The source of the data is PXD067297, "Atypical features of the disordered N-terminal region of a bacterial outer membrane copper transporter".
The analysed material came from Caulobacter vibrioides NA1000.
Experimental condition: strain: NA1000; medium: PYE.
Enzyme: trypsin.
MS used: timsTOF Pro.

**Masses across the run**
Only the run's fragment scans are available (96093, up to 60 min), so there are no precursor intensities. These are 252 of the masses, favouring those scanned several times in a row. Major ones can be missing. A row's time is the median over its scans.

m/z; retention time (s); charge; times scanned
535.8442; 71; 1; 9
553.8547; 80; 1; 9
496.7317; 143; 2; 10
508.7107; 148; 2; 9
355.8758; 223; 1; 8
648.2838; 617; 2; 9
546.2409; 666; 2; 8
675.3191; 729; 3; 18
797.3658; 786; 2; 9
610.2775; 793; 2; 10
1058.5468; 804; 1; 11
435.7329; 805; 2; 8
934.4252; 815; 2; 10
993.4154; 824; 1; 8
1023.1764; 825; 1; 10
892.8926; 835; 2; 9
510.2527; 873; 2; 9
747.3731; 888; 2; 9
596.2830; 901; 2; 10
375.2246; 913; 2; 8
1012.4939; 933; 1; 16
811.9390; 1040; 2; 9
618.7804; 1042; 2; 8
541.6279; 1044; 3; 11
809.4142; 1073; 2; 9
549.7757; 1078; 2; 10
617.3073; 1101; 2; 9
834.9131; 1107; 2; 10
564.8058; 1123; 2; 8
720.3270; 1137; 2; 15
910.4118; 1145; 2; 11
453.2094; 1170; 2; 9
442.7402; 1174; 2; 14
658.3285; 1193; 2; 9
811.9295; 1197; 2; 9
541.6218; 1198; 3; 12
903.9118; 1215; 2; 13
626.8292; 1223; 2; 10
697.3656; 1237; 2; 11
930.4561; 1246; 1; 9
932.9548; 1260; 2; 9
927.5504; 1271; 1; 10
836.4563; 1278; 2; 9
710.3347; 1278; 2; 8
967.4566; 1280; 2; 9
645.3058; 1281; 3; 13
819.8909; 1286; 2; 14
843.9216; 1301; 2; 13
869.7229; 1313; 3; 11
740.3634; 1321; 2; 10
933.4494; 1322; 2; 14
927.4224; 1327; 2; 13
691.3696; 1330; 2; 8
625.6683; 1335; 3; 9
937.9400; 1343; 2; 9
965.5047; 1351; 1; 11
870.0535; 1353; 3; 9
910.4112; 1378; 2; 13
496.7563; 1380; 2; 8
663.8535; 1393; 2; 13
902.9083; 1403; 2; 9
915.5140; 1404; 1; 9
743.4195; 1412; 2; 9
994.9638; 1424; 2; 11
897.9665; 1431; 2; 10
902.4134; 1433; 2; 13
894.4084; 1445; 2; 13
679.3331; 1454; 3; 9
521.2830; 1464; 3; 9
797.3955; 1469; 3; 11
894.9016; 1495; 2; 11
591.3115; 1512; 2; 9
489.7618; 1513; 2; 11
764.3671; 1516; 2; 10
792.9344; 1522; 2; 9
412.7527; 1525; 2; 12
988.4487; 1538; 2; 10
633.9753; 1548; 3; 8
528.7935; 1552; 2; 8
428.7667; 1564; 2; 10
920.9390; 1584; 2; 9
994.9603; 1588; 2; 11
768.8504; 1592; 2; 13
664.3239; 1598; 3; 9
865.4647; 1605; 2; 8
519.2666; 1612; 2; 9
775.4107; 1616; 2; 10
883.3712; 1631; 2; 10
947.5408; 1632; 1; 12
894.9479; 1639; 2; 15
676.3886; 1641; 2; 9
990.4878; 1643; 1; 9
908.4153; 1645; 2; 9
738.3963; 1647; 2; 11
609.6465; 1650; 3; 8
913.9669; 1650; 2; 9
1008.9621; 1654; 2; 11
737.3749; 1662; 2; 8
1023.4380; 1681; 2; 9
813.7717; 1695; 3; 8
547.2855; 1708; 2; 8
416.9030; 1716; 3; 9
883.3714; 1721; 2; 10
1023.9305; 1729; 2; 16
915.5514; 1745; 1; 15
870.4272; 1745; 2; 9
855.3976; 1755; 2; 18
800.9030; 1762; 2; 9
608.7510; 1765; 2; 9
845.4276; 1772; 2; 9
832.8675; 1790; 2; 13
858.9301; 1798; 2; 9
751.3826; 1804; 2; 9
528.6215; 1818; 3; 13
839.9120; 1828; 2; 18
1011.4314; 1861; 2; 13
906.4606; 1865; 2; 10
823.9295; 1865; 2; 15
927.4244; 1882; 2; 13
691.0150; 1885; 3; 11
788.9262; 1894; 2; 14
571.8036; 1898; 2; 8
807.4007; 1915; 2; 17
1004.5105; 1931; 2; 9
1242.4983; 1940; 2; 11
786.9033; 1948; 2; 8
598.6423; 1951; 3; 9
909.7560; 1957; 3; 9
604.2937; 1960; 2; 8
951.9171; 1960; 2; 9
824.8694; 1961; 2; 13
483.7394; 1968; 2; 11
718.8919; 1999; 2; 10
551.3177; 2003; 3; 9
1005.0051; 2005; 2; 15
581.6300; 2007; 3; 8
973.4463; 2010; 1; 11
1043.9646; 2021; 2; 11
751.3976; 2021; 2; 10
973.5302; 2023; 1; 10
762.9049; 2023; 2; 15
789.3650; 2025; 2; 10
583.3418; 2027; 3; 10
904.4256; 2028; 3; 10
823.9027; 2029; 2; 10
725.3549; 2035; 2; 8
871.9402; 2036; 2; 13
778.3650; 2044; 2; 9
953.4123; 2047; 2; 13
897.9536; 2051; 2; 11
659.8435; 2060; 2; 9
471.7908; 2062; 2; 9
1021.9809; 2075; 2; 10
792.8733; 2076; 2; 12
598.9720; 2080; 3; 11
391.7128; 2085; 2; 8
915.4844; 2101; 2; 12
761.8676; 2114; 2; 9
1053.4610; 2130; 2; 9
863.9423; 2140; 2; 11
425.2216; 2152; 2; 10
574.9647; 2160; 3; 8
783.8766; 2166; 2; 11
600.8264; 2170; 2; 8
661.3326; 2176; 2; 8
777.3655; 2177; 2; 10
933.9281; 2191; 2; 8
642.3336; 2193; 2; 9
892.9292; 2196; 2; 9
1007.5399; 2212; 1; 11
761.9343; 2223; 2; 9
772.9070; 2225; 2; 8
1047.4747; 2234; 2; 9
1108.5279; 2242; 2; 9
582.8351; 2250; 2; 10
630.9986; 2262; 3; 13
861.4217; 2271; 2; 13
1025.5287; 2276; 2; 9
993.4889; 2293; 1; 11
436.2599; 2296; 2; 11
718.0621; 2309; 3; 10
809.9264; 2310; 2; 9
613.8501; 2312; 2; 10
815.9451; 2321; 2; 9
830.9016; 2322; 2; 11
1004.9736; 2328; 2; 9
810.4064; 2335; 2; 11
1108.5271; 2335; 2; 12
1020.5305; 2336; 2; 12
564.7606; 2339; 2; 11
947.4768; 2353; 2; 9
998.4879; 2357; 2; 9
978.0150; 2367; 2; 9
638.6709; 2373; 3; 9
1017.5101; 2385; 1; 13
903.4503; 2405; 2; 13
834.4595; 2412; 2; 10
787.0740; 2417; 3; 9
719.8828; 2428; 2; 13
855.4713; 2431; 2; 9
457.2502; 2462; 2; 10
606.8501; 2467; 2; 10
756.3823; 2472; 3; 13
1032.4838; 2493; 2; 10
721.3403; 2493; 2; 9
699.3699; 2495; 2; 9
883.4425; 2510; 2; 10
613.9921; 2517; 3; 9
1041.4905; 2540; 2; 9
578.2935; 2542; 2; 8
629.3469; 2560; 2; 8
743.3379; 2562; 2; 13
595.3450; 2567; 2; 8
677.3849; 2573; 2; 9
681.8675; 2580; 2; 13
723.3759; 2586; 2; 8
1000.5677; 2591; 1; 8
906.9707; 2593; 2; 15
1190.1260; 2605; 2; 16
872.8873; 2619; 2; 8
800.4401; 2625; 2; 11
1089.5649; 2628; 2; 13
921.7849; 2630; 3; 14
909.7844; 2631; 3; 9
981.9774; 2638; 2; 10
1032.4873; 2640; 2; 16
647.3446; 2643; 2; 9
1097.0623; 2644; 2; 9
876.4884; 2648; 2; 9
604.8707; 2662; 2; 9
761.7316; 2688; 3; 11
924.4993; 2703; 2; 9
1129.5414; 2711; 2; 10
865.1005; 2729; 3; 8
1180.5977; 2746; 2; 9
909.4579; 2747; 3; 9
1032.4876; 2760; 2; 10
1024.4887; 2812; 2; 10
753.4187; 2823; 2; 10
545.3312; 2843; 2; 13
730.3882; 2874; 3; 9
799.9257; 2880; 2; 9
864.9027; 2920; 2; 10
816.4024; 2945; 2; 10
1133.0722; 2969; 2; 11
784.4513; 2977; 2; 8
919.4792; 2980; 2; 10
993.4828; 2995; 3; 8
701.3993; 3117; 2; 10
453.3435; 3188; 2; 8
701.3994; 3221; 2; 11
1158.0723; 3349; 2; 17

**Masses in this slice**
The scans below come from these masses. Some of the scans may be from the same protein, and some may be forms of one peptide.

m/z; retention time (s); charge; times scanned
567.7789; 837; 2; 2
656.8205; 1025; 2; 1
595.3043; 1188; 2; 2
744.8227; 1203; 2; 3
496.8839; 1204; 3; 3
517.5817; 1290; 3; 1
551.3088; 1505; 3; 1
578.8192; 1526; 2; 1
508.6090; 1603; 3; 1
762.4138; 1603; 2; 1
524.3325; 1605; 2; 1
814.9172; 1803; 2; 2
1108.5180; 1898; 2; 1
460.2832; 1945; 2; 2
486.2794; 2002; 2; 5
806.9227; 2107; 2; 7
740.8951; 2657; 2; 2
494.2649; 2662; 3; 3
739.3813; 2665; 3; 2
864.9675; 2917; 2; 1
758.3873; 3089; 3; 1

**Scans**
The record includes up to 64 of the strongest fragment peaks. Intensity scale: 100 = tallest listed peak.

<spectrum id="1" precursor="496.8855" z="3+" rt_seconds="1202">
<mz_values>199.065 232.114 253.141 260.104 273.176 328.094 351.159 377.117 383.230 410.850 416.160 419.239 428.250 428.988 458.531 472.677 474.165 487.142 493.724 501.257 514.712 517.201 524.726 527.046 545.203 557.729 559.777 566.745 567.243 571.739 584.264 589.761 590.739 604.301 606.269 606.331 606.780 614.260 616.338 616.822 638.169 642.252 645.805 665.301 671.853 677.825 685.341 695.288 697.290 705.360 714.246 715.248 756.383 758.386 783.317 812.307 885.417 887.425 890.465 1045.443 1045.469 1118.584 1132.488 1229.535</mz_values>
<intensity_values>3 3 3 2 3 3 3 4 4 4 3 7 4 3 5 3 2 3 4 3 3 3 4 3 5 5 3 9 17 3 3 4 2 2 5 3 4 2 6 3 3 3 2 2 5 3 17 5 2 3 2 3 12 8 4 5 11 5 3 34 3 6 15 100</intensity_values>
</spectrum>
Assignment: VC[Carbamidomethyl]PSC[Carbamidomethyl]EAEHFPR (99%)
Source protein: NAD(+) diphosphatase (CCNA_00267, A0A0H3C5J2)
Peak labels: y3 = 419.239; y5 = 685.341; y6 = 756.383; y7 = 885.417; y8 = 1045.443; y9 = 1132.488; y9^2 = 566.745; y10 = 1229.535; y11^2 = 695.288; b2 = 260.104; y8-17^2 = 514.712; y9-18^2 = 557.729; y10-18^2 = 606.269; b6-18 = 715.248; a2 = 232.114; int PSC[Carbamidomethyl]E = 474.165; int PSC[Carbamidomethyl]EA = 545.203

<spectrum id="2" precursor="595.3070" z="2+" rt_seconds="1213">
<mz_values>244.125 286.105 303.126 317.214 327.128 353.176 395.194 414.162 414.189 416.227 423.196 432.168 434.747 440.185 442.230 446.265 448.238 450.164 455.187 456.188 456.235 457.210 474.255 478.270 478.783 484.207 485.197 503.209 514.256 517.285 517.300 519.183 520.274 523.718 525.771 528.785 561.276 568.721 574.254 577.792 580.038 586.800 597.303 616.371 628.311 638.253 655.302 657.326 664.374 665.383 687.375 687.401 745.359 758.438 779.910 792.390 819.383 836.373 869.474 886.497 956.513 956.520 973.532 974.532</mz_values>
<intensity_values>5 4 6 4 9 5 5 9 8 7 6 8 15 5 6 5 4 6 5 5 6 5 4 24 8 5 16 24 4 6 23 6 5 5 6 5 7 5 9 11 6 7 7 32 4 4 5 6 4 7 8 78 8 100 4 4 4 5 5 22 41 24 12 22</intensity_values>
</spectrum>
Assignment: DTSQAAVAEAVK (99%)
Source protein: PF03932 family protein CutC (cutC, B8GZC1)
Peak labels: y3 = 317.214; y4 = 446.265; y5 = 517.300; y6 = 616.371; y7 = 687.401; y8 = 758.438; y9 = 886.497; y10 = 973.532; b4 = 432.168; b5 = 503.209; b6 = 574.254; y9-17 = 869.474; y9-18^2 = 434.747; y10-17 = 956.513; y10-18^2 = 478.270; y11-18^2 = 528.785; b3-18 = 286.105; b4-18 = 414.162; b5-18 = 485.197; b7-18 = 655.302; p-17^2 = 586.800

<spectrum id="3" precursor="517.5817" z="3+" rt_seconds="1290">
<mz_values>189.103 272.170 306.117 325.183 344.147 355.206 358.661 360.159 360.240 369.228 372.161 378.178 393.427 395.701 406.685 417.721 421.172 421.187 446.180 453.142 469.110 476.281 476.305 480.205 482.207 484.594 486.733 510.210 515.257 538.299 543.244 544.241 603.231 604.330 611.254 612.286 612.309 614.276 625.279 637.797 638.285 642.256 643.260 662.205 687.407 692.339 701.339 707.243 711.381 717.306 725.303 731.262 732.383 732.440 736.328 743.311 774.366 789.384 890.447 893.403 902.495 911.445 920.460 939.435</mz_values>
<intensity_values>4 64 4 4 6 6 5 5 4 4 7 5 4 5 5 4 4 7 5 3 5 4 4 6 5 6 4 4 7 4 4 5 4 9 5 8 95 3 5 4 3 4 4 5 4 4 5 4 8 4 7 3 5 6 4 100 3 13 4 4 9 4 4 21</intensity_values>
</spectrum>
Assignment: EAHGSFGGPVPGADPR (90%)
Source protein: PF03932 family protein CutC (cutC, B8GZC1)
Peak labels: y2 = 272.170; y5 = 515.257; y6 = 612.309; y7 = 711.381; b5 = 482.207; b8 = 743.311; b8^2 = 372.161; b10 = 939.435; b6-18 = 611.254; b8-18 = 725.303; a10 = 911.445

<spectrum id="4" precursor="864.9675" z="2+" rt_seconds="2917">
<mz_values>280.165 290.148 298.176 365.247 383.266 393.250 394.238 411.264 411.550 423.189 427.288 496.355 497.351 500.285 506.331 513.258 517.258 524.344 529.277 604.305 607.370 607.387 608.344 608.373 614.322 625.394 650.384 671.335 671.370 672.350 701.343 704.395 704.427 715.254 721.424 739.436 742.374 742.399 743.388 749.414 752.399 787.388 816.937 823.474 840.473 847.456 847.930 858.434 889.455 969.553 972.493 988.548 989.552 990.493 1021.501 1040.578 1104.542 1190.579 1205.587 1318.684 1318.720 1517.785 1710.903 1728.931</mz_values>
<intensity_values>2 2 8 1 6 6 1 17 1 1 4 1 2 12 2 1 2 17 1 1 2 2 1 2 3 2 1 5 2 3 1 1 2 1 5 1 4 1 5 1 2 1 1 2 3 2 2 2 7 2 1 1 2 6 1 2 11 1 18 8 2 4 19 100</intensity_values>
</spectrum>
Assignment: PLSIITNTFAGNPLDR (99%)
Source protein: NAD(+) diphosphatase (CCNA_00267, A0A0H3C5J2)
Peak labels: y2 = 290.148; y4 = 500.285; y5 = 614.322; y6 = 671.335; y7 = 742.374; y8 = 889.455; y9 = 990.493; y10 = 1104.542; y11 = 1205.587; y12 = 1318.684; b3 = 298.176; b4 = 411.264; b5 = 524.344; b6 = 625.394; b7 = 739.436; b8 = 840.473; y9-18 = 972.493; b3-18 = 280.165; b4-18 = 393.250; b5-18 = 506.331; b6-18 = 607.387; b7-18 = 721.424; b9-18 = 969.553; b10-18 = 1040.578; a4 = 383.266; p = 1728.931; int LSII = 427.288

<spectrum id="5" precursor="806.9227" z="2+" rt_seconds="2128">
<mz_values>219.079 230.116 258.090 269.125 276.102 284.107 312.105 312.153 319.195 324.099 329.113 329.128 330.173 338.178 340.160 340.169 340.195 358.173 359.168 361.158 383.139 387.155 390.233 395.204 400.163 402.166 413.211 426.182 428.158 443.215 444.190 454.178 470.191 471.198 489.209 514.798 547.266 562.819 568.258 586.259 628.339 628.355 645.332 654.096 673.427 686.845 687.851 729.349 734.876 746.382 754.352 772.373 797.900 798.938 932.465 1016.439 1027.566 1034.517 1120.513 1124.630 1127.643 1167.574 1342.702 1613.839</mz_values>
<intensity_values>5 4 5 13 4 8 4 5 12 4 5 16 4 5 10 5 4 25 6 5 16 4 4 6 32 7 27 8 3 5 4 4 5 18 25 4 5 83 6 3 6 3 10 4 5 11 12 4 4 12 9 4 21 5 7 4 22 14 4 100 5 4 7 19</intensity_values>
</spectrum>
Assignment: GAAASMPPADAGILATAK (90%)
Source protein: NAD(+) diphosphatase (CCNA_00267, A0A0H3C5J2)
Peak labels: y3 = 319.195; y4 = 390.233; y7 = 673.427; y11 = 1027.566; y12 = 1124.630; y12^2 = 562.819; y13^2 = 628.339; y14 = 1342.702; b5 = 358.173; b6 = 489.209; b7 = 586.259; b9 = 754.352; b5-18 = 340.160; b6-18 = 471.198; b7-18 = 568.258; a5 = 330.173; int SM = 219.079

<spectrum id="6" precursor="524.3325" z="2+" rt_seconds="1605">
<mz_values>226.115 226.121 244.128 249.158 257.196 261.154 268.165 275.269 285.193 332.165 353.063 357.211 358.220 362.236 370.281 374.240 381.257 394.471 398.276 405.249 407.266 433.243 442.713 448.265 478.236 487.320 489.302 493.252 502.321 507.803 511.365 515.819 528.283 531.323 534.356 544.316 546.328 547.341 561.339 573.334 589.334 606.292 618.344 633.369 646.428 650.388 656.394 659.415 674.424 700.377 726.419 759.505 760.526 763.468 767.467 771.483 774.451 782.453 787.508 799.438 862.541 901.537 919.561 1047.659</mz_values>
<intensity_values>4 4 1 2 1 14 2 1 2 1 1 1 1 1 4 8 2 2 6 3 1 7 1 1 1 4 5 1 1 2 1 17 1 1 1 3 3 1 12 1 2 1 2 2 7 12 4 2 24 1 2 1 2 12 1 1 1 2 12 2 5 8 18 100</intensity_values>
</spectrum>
Assignment: KGVIYIINK (99%)
Source protein: Large ribosomal subunit protein bL36 (rpmJ, B8H4S1)
Peak labels: y2 = 261.154; y3 = 374.240; y4 = 487.320; y5 = 650.388; y6 = 763.468; y7 = 862.541; y8 = 919.561; b3 = 285.193; b4 = 398.276; b5 = 561.339; b6 = 674.424; b7 = 787.508; y2-17 = 244.128; y3-17 = 357.211; b3-17 = 268.165; b5-17 = 544.316; a3 = 257.196; a4 = 370.281; a6 = 646.428; p-17^2 = 515.819; p = 1047.659; int GVIY = 433.243

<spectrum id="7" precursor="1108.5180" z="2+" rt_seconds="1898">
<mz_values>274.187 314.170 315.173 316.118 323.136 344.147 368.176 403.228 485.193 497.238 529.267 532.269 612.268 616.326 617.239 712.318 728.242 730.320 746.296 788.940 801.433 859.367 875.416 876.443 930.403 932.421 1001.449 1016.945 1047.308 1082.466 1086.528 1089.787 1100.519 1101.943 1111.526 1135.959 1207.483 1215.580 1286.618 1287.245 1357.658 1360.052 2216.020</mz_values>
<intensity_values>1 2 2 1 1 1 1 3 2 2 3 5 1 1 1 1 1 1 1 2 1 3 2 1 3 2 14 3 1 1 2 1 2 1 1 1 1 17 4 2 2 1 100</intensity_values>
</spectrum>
Assignment: IAEVDSDEAAPDQTELEEVR (90%)
Source protein: NAD(+) diphosphatase (CCNA_00267, A0A0H3C5J2)
Peak labels: y2 = 274.187; y3 = 403.228; y4 = 532.269; y10 = 1215.580; y11 = 1286.618; y12 = 1357.658; b3 = 314.170; b7 = 730.320; b8 = 859.367; b9 = 930.403; b10 = 1001.449; y9-18 = 1100.519; b7-18 = 712.318; p = 2216.020; int EVD = 344.147

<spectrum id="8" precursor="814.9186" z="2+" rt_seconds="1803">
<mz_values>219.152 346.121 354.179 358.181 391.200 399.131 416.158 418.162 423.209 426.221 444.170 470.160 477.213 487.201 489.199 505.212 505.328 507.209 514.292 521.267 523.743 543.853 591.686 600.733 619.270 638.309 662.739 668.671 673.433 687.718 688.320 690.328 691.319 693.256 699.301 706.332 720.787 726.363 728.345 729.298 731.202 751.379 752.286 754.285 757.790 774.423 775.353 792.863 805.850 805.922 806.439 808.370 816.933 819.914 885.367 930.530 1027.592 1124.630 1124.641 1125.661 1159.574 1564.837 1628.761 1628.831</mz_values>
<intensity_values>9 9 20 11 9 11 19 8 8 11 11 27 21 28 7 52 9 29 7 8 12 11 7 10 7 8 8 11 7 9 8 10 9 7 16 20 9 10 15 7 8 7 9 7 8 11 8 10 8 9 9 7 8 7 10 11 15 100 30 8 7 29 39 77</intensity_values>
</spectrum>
Relative to scan 5, the neutral mass is about 15.99 Da heavier. Shared peaks include that scan's y7 and y12. Shifted by that mass: scan 5's b6 to 505.212.
Assignment: GAAASM[Oxidation]PPADAGILATAK (90%)
Source protein: NAD(+) diphosphatase (CCNA_00267, A0A0H3C5J2)
Peak labels: y7 = 673.433; y10 = 930.530; y11 = 1027.592; y11^2 = 514.292; y12 = 1124.630; b6 = 505.212; b8 = 699.301; b10 = 885.367; b6-18 = 487.201; a6 = 477.213; p-18^2 = 805.922; p = 1628.831

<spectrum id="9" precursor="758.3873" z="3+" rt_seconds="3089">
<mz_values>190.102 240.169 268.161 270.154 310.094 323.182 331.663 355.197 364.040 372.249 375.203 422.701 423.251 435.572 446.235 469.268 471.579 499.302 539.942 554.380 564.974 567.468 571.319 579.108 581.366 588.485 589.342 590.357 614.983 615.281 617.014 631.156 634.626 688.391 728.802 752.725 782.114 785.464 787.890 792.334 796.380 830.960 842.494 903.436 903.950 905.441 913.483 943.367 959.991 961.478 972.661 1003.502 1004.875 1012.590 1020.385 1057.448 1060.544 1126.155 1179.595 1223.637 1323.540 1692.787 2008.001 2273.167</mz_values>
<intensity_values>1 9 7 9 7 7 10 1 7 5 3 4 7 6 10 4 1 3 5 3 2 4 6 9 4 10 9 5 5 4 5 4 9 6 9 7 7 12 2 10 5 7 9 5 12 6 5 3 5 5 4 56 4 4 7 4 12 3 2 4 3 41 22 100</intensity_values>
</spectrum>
Assignment: [Carbamidomethyl]-PLSIITNTFAGNPLDRDSER (30%)
Source protein: NAD(+) diphosphatase (CCNA_00267, A0A0H3C5J2), if the peptide is right
Peak labels: y5^2 = 331.663; y14^2 = 796.380; y15 = 1692.787; y16^2 = 903.436; y17^2 = 959.991; y18^2 = 1003.502; b2 = 268.161; b3 = 355.197; b5 = 581.366; a2 = 240.169; p-17^3 = 752.725

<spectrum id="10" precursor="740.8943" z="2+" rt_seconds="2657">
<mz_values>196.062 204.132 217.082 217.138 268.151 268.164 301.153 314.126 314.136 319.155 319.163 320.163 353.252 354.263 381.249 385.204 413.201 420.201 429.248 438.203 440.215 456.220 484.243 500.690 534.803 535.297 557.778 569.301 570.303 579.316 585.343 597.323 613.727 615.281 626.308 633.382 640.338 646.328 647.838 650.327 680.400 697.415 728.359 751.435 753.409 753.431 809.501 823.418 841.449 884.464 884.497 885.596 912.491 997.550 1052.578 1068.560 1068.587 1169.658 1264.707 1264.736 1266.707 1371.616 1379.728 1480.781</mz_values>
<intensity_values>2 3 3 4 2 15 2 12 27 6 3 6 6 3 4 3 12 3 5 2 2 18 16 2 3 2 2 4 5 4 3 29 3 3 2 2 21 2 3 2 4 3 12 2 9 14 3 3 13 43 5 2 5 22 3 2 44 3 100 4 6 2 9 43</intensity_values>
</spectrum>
Assignment: TDPVAIMLAIHDGK (99%)
Source protein: NAD(+) diphosphatase (CCNA_00267, A0A0H3C5J2)
Peak labels: y2 = 204.132; y3 = 319.163; y4 = 456.220; y5 = 569.301; y6 = 640.338; y7 = 753.431; y8 = 884.464; y9 = 997.550; y10 = 1068.587; y10^2 = 534.803; y12 = 1264.707; y13 = 1379.728; b2 = 217.082; b3 = 314.136; b4 = 413.201; b5 = 484.243; b6 = 597.323; b7 = 728.359; b8 = 841.449; b9 = 912.491; y3-18 = 301.153; y4-18 = 438.203; b6-18 = 579.316; p = 1480.781; int PVA = 268.164; int PVAI = 381.249

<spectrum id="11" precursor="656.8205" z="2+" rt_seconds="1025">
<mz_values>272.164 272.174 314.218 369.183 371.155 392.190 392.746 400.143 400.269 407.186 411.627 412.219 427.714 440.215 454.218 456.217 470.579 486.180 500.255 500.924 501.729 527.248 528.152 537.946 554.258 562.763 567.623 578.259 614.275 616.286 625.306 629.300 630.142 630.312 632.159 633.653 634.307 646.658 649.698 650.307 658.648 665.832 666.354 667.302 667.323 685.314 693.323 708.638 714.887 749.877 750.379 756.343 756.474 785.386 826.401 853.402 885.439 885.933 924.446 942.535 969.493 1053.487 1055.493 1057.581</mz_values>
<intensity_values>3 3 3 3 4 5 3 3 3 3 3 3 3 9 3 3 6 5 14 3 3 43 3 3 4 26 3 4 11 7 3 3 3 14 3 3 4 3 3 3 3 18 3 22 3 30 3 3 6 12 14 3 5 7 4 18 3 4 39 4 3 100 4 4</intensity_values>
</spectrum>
Assignment: no peptide assigned
A peptide near this m/z would explain some peaks: APEAASSAPAAEAAPASDDGEEVKKPR (4+, m/z 656.32): y2 = 272.174; y3 = 400.269; b5 = 440.215; b6 = 527.248; b7 = 614.275; b8 = 685.314; y6 = 756.474; b10 = 853.402; b11 = 924.446; y8 = 942.535; b12 = 1053.487

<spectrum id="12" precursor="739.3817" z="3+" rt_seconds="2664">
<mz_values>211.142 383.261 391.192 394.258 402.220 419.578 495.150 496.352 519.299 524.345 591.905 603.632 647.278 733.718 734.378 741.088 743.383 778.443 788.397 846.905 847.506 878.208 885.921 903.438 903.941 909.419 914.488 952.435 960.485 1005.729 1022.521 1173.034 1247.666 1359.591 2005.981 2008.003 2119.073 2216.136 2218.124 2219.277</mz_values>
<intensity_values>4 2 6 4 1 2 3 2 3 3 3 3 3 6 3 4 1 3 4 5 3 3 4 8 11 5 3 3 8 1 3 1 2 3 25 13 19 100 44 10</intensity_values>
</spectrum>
Assignment: PLSIITNTFAGNPLDRDSER (90%)
Source protein: NAD(+) diphosphatase (CCNA_00267, A0A0H3C5J2)
Peak labels: y3 = 391.192; y15^2 = 846.905; y16^2 = 903.438; y18 = 2005.981; y19 = 2119.073; b2 = 211.142; b5 = 524.345; p-17^3 = 733.718; p = 2216.136; y16^2+i = 903.941

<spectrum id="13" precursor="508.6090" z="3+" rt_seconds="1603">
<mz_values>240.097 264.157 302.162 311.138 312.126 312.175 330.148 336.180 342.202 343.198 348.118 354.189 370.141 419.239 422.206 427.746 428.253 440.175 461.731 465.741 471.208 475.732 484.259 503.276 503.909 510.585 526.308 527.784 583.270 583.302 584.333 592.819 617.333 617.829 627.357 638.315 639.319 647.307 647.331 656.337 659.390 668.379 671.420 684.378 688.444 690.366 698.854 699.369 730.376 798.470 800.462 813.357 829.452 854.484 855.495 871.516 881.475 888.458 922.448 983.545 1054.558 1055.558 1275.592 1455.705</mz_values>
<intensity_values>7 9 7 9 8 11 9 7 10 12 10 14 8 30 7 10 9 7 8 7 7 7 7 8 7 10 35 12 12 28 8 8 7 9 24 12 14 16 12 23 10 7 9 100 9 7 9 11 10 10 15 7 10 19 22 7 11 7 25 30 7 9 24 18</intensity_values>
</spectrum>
Assignment: LVEQAEGLGTTLHR (99%)
Source protein: PF03932 family protein CutC (cutC, B8GZC1)
Peak labels: y2 = 312.175; y4 = 526.308; y5 = 627.357; y6 = 684.378; y8 = 854.484; y8^2 = 427.746; y10 = 1054.558; y10^2 = 527.784; y12^2 = 656.337; b3 = 342.202; y11-17^2 = 583.302; y12-18^2 = 647.331; y10+i = 1055.558

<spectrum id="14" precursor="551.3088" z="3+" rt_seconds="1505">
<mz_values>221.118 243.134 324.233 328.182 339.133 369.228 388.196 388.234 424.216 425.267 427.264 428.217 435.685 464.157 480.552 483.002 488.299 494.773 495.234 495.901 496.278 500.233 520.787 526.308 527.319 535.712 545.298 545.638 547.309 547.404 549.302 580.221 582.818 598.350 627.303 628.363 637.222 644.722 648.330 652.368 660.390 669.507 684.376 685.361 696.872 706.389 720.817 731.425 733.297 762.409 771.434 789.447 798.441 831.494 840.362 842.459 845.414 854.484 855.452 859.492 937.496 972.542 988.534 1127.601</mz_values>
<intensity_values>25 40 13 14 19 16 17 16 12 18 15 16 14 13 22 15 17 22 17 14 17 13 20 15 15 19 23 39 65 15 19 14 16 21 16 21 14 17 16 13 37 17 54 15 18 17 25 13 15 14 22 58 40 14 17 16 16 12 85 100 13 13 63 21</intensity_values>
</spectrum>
Relative to scan 13, the neutral mass is about 128.10 Da heavier. The peaks in common include scan 13's y4, y6 and y8.
Assignment: KLVEQAEGLGTTLHR (99%)
Source protein: PF03932 family protein CutC (cutC, B8GZC1)
Peak labels: y3 = 425.267; y4 = 526.308; y6 = 684.376; y8 = 854.484; y14^2 = 762.409; b5 = 598.350; b7 = 798.441; b8 = 855.452; y11-18^2 = 582.818; y13-18^2 = 696.872; b3-17 = 324.233; b6-17 = 652.368; p-18^3 = 545.298; p-17^3 = 545.638

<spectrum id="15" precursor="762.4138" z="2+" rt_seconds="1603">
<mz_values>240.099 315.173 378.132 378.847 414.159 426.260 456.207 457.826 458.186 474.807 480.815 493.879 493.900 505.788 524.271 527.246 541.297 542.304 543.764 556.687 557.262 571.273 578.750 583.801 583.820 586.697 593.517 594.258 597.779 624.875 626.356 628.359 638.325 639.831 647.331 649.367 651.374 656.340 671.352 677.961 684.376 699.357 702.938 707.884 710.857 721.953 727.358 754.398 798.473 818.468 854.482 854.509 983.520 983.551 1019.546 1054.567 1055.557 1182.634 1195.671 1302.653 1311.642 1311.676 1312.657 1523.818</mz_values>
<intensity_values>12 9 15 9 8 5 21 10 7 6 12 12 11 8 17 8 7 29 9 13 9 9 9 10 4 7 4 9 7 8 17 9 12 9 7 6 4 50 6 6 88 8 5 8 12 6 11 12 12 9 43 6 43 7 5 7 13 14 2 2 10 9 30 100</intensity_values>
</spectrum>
The same neutral mass as scan 13, in a different charge state and at about the same time. The peaks in common include scan 13's y6, y8, y10 and y12^2.
Assignment: LVEQAEGLGTTLHR (99%)
Source protein: PF03932 family protein CutC (cutC, B8GZC1)
Peak labels: y6 = 684.376; y8 = 854.482; y9 = 983.520; y10 = 1054.567; y11 = 1182.634; y12 = 1311.676; y12^2 = 656.340; b5 = 541.297; b7 = 727.358; y12-18^2 = 647.331; b5-17 = 524.271; p = 1523.818; int EQAE = 458.186

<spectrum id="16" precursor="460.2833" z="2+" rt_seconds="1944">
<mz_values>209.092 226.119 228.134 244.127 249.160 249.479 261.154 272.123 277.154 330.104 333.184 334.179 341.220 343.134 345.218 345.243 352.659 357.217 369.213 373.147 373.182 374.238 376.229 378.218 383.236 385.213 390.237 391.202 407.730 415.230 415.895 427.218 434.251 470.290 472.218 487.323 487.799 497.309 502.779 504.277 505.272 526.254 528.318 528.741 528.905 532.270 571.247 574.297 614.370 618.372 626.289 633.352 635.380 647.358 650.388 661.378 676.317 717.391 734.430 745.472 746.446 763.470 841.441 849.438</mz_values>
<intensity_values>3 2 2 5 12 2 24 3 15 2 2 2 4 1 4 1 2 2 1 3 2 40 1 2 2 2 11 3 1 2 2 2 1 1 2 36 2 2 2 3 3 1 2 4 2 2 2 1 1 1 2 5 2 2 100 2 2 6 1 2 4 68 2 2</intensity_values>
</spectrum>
Compared with scan 6, this peptide measures about 128.10 Da lighter. The peaks in common include scan 6's y2, y3, y4, y5 and y6.
Assignment: GVIYIINK (99%)
Source protein: Large ribosomal subunit protein bL36 (rpmJ, B8H4S1)
Peak labels: y2 = 261.154; y3 = 374.238; y4 = 487.323; y5 = 650.388; y6 = 763.470; y2-17 = 244.127; y3-17 = 357.217; y4-17 = 470.290; y5-17 = 633.352; y6-17 = 746.446; b4-18 = 415.230; b5-18 = 528.318; int IN = 228.134; int IY-28 = 249.160; int IY = 277.154; int IIN = 341.220; int IYI = 390.237; int YIIN = 504.277

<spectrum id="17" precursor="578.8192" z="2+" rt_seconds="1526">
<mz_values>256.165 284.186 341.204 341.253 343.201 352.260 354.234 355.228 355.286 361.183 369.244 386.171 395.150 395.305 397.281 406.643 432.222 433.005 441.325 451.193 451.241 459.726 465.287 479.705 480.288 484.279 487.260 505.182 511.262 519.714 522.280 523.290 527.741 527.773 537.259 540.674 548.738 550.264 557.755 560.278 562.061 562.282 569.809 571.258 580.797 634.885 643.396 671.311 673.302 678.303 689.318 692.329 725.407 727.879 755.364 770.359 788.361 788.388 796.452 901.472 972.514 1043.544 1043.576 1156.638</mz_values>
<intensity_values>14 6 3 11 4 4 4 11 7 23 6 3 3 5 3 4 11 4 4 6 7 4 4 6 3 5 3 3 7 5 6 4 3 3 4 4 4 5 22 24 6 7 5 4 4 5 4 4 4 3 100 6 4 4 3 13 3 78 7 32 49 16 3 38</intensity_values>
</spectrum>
Assignment: LAALVEQAGER (99%)
Source protein: PF03932 family protein CutC (cutC, B8GZC1)
Peak labels: y3 = 361.183; y4 = 432.222; y5 = 560.278; y6 = 689.318; y7 = 788.388; y8 = 901.472; y8^2 = 451.241; y9 = 972.514; y10 = 1043.544; y10^2 = 522.280; b3 = 256.165; b4 = 369.244; b7 = 725.407; b8 = 796.452; y6-18 = 671.311; a4 = 341.253; p-18^2 = 569.809

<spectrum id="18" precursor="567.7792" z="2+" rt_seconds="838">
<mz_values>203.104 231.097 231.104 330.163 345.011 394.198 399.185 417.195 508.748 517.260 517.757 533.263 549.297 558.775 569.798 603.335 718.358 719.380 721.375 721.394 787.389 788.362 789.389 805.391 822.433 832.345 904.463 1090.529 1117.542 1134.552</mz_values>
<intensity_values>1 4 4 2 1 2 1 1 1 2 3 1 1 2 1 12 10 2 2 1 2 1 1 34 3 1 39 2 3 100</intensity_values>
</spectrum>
Assignment: TEVSDGGWKR (99%)
Source protein: NAD(+) diphosphatase (CCNA_00267, A0A0H3C5J2)
Peak labels: y5 = 603.335; y6 = 718.358; y7 = 805.391; y8 = 904.463; y9^2 = 517.260; b2 = 231.097; b3 = 330.163; b4 = 417.195; b8 = 832.345; y7-18 = 787.389; y7-17 = 788.362; y7-18^2 = 394.198; y9-17^2 = 508.748; b4-18 = 399.185; a2 = 203.104; p-18^2 = 558.775; p = 1134.552; y9^2+i = 517.757

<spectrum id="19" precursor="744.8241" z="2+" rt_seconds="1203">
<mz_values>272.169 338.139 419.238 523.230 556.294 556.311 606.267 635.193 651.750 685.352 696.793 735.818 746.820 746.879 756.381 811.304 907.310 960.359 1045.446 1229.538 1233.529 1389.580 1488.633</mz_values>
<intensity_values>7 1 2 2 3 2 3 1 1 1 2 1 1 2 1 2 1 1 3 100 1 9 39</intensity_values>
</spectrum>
The same neutral mass as scan 1, at another charge and at about the same time. Shared peaks include that scan's y3, y5, y6, y8 and y10.
Assignment: VC[Carbamidomethyl]PSC[Carbamidomethyl]EAEHFPR (99%)
Source protein: NAD(+) diphosphatase (CCNA_00267, A0A0H3C5J2)
Peak labels: y2 = 272.169; y3 = 419.238; y4 = 556.294; y5 = 685.352; y6 = 756.381; y8 = 1045.446; y8^2 = 523.230; y10 = 1229.538; y11 = 1389.580; y10-18^2 = 606.267; p-18^2 = 735.818; p = 1488.633

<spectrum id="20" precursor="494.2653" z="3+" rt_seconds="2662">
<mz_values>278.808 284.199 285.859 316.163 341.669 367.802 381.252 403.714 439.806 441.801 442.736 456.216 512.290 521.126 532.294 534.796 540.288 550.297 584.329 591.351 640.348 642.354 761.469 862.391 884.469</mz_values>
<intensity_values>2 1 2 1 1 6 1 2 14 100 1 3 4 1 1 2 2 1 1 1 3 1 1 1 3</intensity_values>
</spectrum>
Same neutral mass as scan 10, at another charge and at about the same time. The peaks in common include scan 10's y4, y6, y8 and y10^2.
Assignment: TDPVAIMLAIHDGK (90%)
Source protein: NAD(+) diphosphatase (CCNA_00267, A0A0H3C5J2)
Peak labels: y4 = 456.216; y6 = 640.348; y8 = 884.469; y8^2 = 442.736; y10^2 = 534.796; y11^2 = 584.329

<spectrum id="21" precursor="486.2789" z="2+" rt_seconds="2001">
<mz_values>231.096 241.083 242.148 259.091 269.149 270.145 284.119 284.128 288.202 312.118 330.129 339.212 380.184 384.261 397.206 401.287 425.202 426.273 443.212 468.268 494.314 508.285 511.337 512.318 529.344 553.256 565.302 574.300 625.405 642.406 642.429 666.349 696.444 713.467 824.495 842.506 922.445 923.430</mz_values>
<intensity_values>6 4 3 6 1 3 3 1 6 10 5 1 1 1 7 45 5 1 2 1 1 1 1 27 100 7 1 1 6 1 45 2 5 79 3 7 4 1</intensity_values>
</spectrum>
Assignment: EEALQLIR (99%)
Source protein: NAD(+) diphosphatase (CCNA_00267, A0A0H3C5J2)
Peak labels: y2 = 288.202; y3 = 401.287; y4 = 529.344; y5 = 642.429; y6 = 713.467; y7 = 842.506; b2 = 259.091; b3 = 330.129; b4 = 443.212; y3-17 = 384.261; y4-18 = 511.337; y4-17 = 512.318; y5-17 = 625.405; y6-17 = 696.444; y7-18 = 824.495; b2-18 = 241.083; b3-18 = 312.118; b4-18 = 425.202; b5-18 = 553.256; b6-18 = 666.349; a2 = 231.096; int LQ = 242.148; int ALQL = 426.273

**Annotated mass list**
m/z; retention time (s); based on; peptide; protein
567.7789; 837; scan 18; TEVSDGGWKR; NAD(+) diphosphatase (A0A0H3C5J2)
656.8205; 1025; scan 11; no label; -
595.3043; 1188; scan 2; DTSQAAVAEAVK; cutC
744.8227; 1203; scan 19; VC[Carbamidomethyl]PSC[Carbamidomethyl]EAEHFPR; NAD(+) diphosphatase (A0A0H3C5J2)
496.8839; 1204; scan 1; VC[Carbamidomethyl]PSC[Carbamidomethyl]EAEHFPR; NAD(+) diphosphatase (A0A0H3C5J2)
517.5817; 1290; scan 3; EAHGSFGGPVPGADPR; cutC
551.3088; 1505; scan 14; KLVEQAEGLGTTLHR; cutC
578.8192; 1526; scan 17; LAALVEQAGER; cutC
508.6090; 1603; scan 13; LVEQAEGLGTTLHR; cutC
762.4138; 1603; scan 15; LVEQAEGLGTTLHR; cutC
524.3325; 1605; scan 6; KGVIYIINK; rpmJ
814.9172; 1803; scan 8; GAAASM[Oxidation]PPADAGILATAK; NAD(+) diphosphatase (A0A0H3C5J2)
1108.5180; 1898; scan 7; IAEVDSDEAAPDQTELEEVR; NAD(+) diphosphatase (A0A0H3C5J2)
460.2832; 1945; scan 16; GVIYIINK; rpmJ
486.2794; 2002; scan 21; EEALQLIR; NAD(+) diphosphatase (A0A0H3C5J2)
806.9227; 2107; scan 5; GAAASMPPADAGILATAK; NAD(+) diphosphatase (A0A0H3C5J2)
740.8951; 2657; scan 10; TDPVAIMLAIHDGK; NAD(+) diphosphatase (A0A0H3C5J2)
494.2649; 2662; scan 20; TDPVAIMLAIHDGK; NAD(+) diphosphatase (A0A0H3C5J2)
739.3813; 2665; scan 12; PLSIITNTFAGNPLDRDSER; NAD(+) diphosphatase (A0A0H3C5J2)
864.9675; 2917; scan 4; PLSIITNTFAGNPLDR; NAD(+) diphosphatase (A0A0H3C5J2)
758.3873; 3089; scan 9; [Carbamidomethyl]-PLSIITNTFAGNPLDRDSER (only a guess); NAD(+) diphosphatase (A0A0H3C5J2), if the peptide is right

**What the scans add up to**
- Scans 1, 4, 5, 7, 8, 10, 12, 18, 19, 20 and 21: 8 peptides of NAD(+) diphosphatase (CCNA_00267, A0A0H3C5J2). These scans cover residues 2-21, 120-137, 156-191, 256-275 and 280-287 of its 313 residues. Scan 9 may belong here too.
- Scans 2, 3, 13, 14, 15 and 17: 5 peptides of PF03932 family protein CutC (cutC, B8GZC1). These scans cover residues 111-125, 164-174, 199-214 and 229-240 of its 245 residues.
- Scans 6 and 16: 2 peptides of Large ribosomal subunit protein bL36 (rpmJ, B8H4S1). These scans cover residues 23-31 of its 41 residues.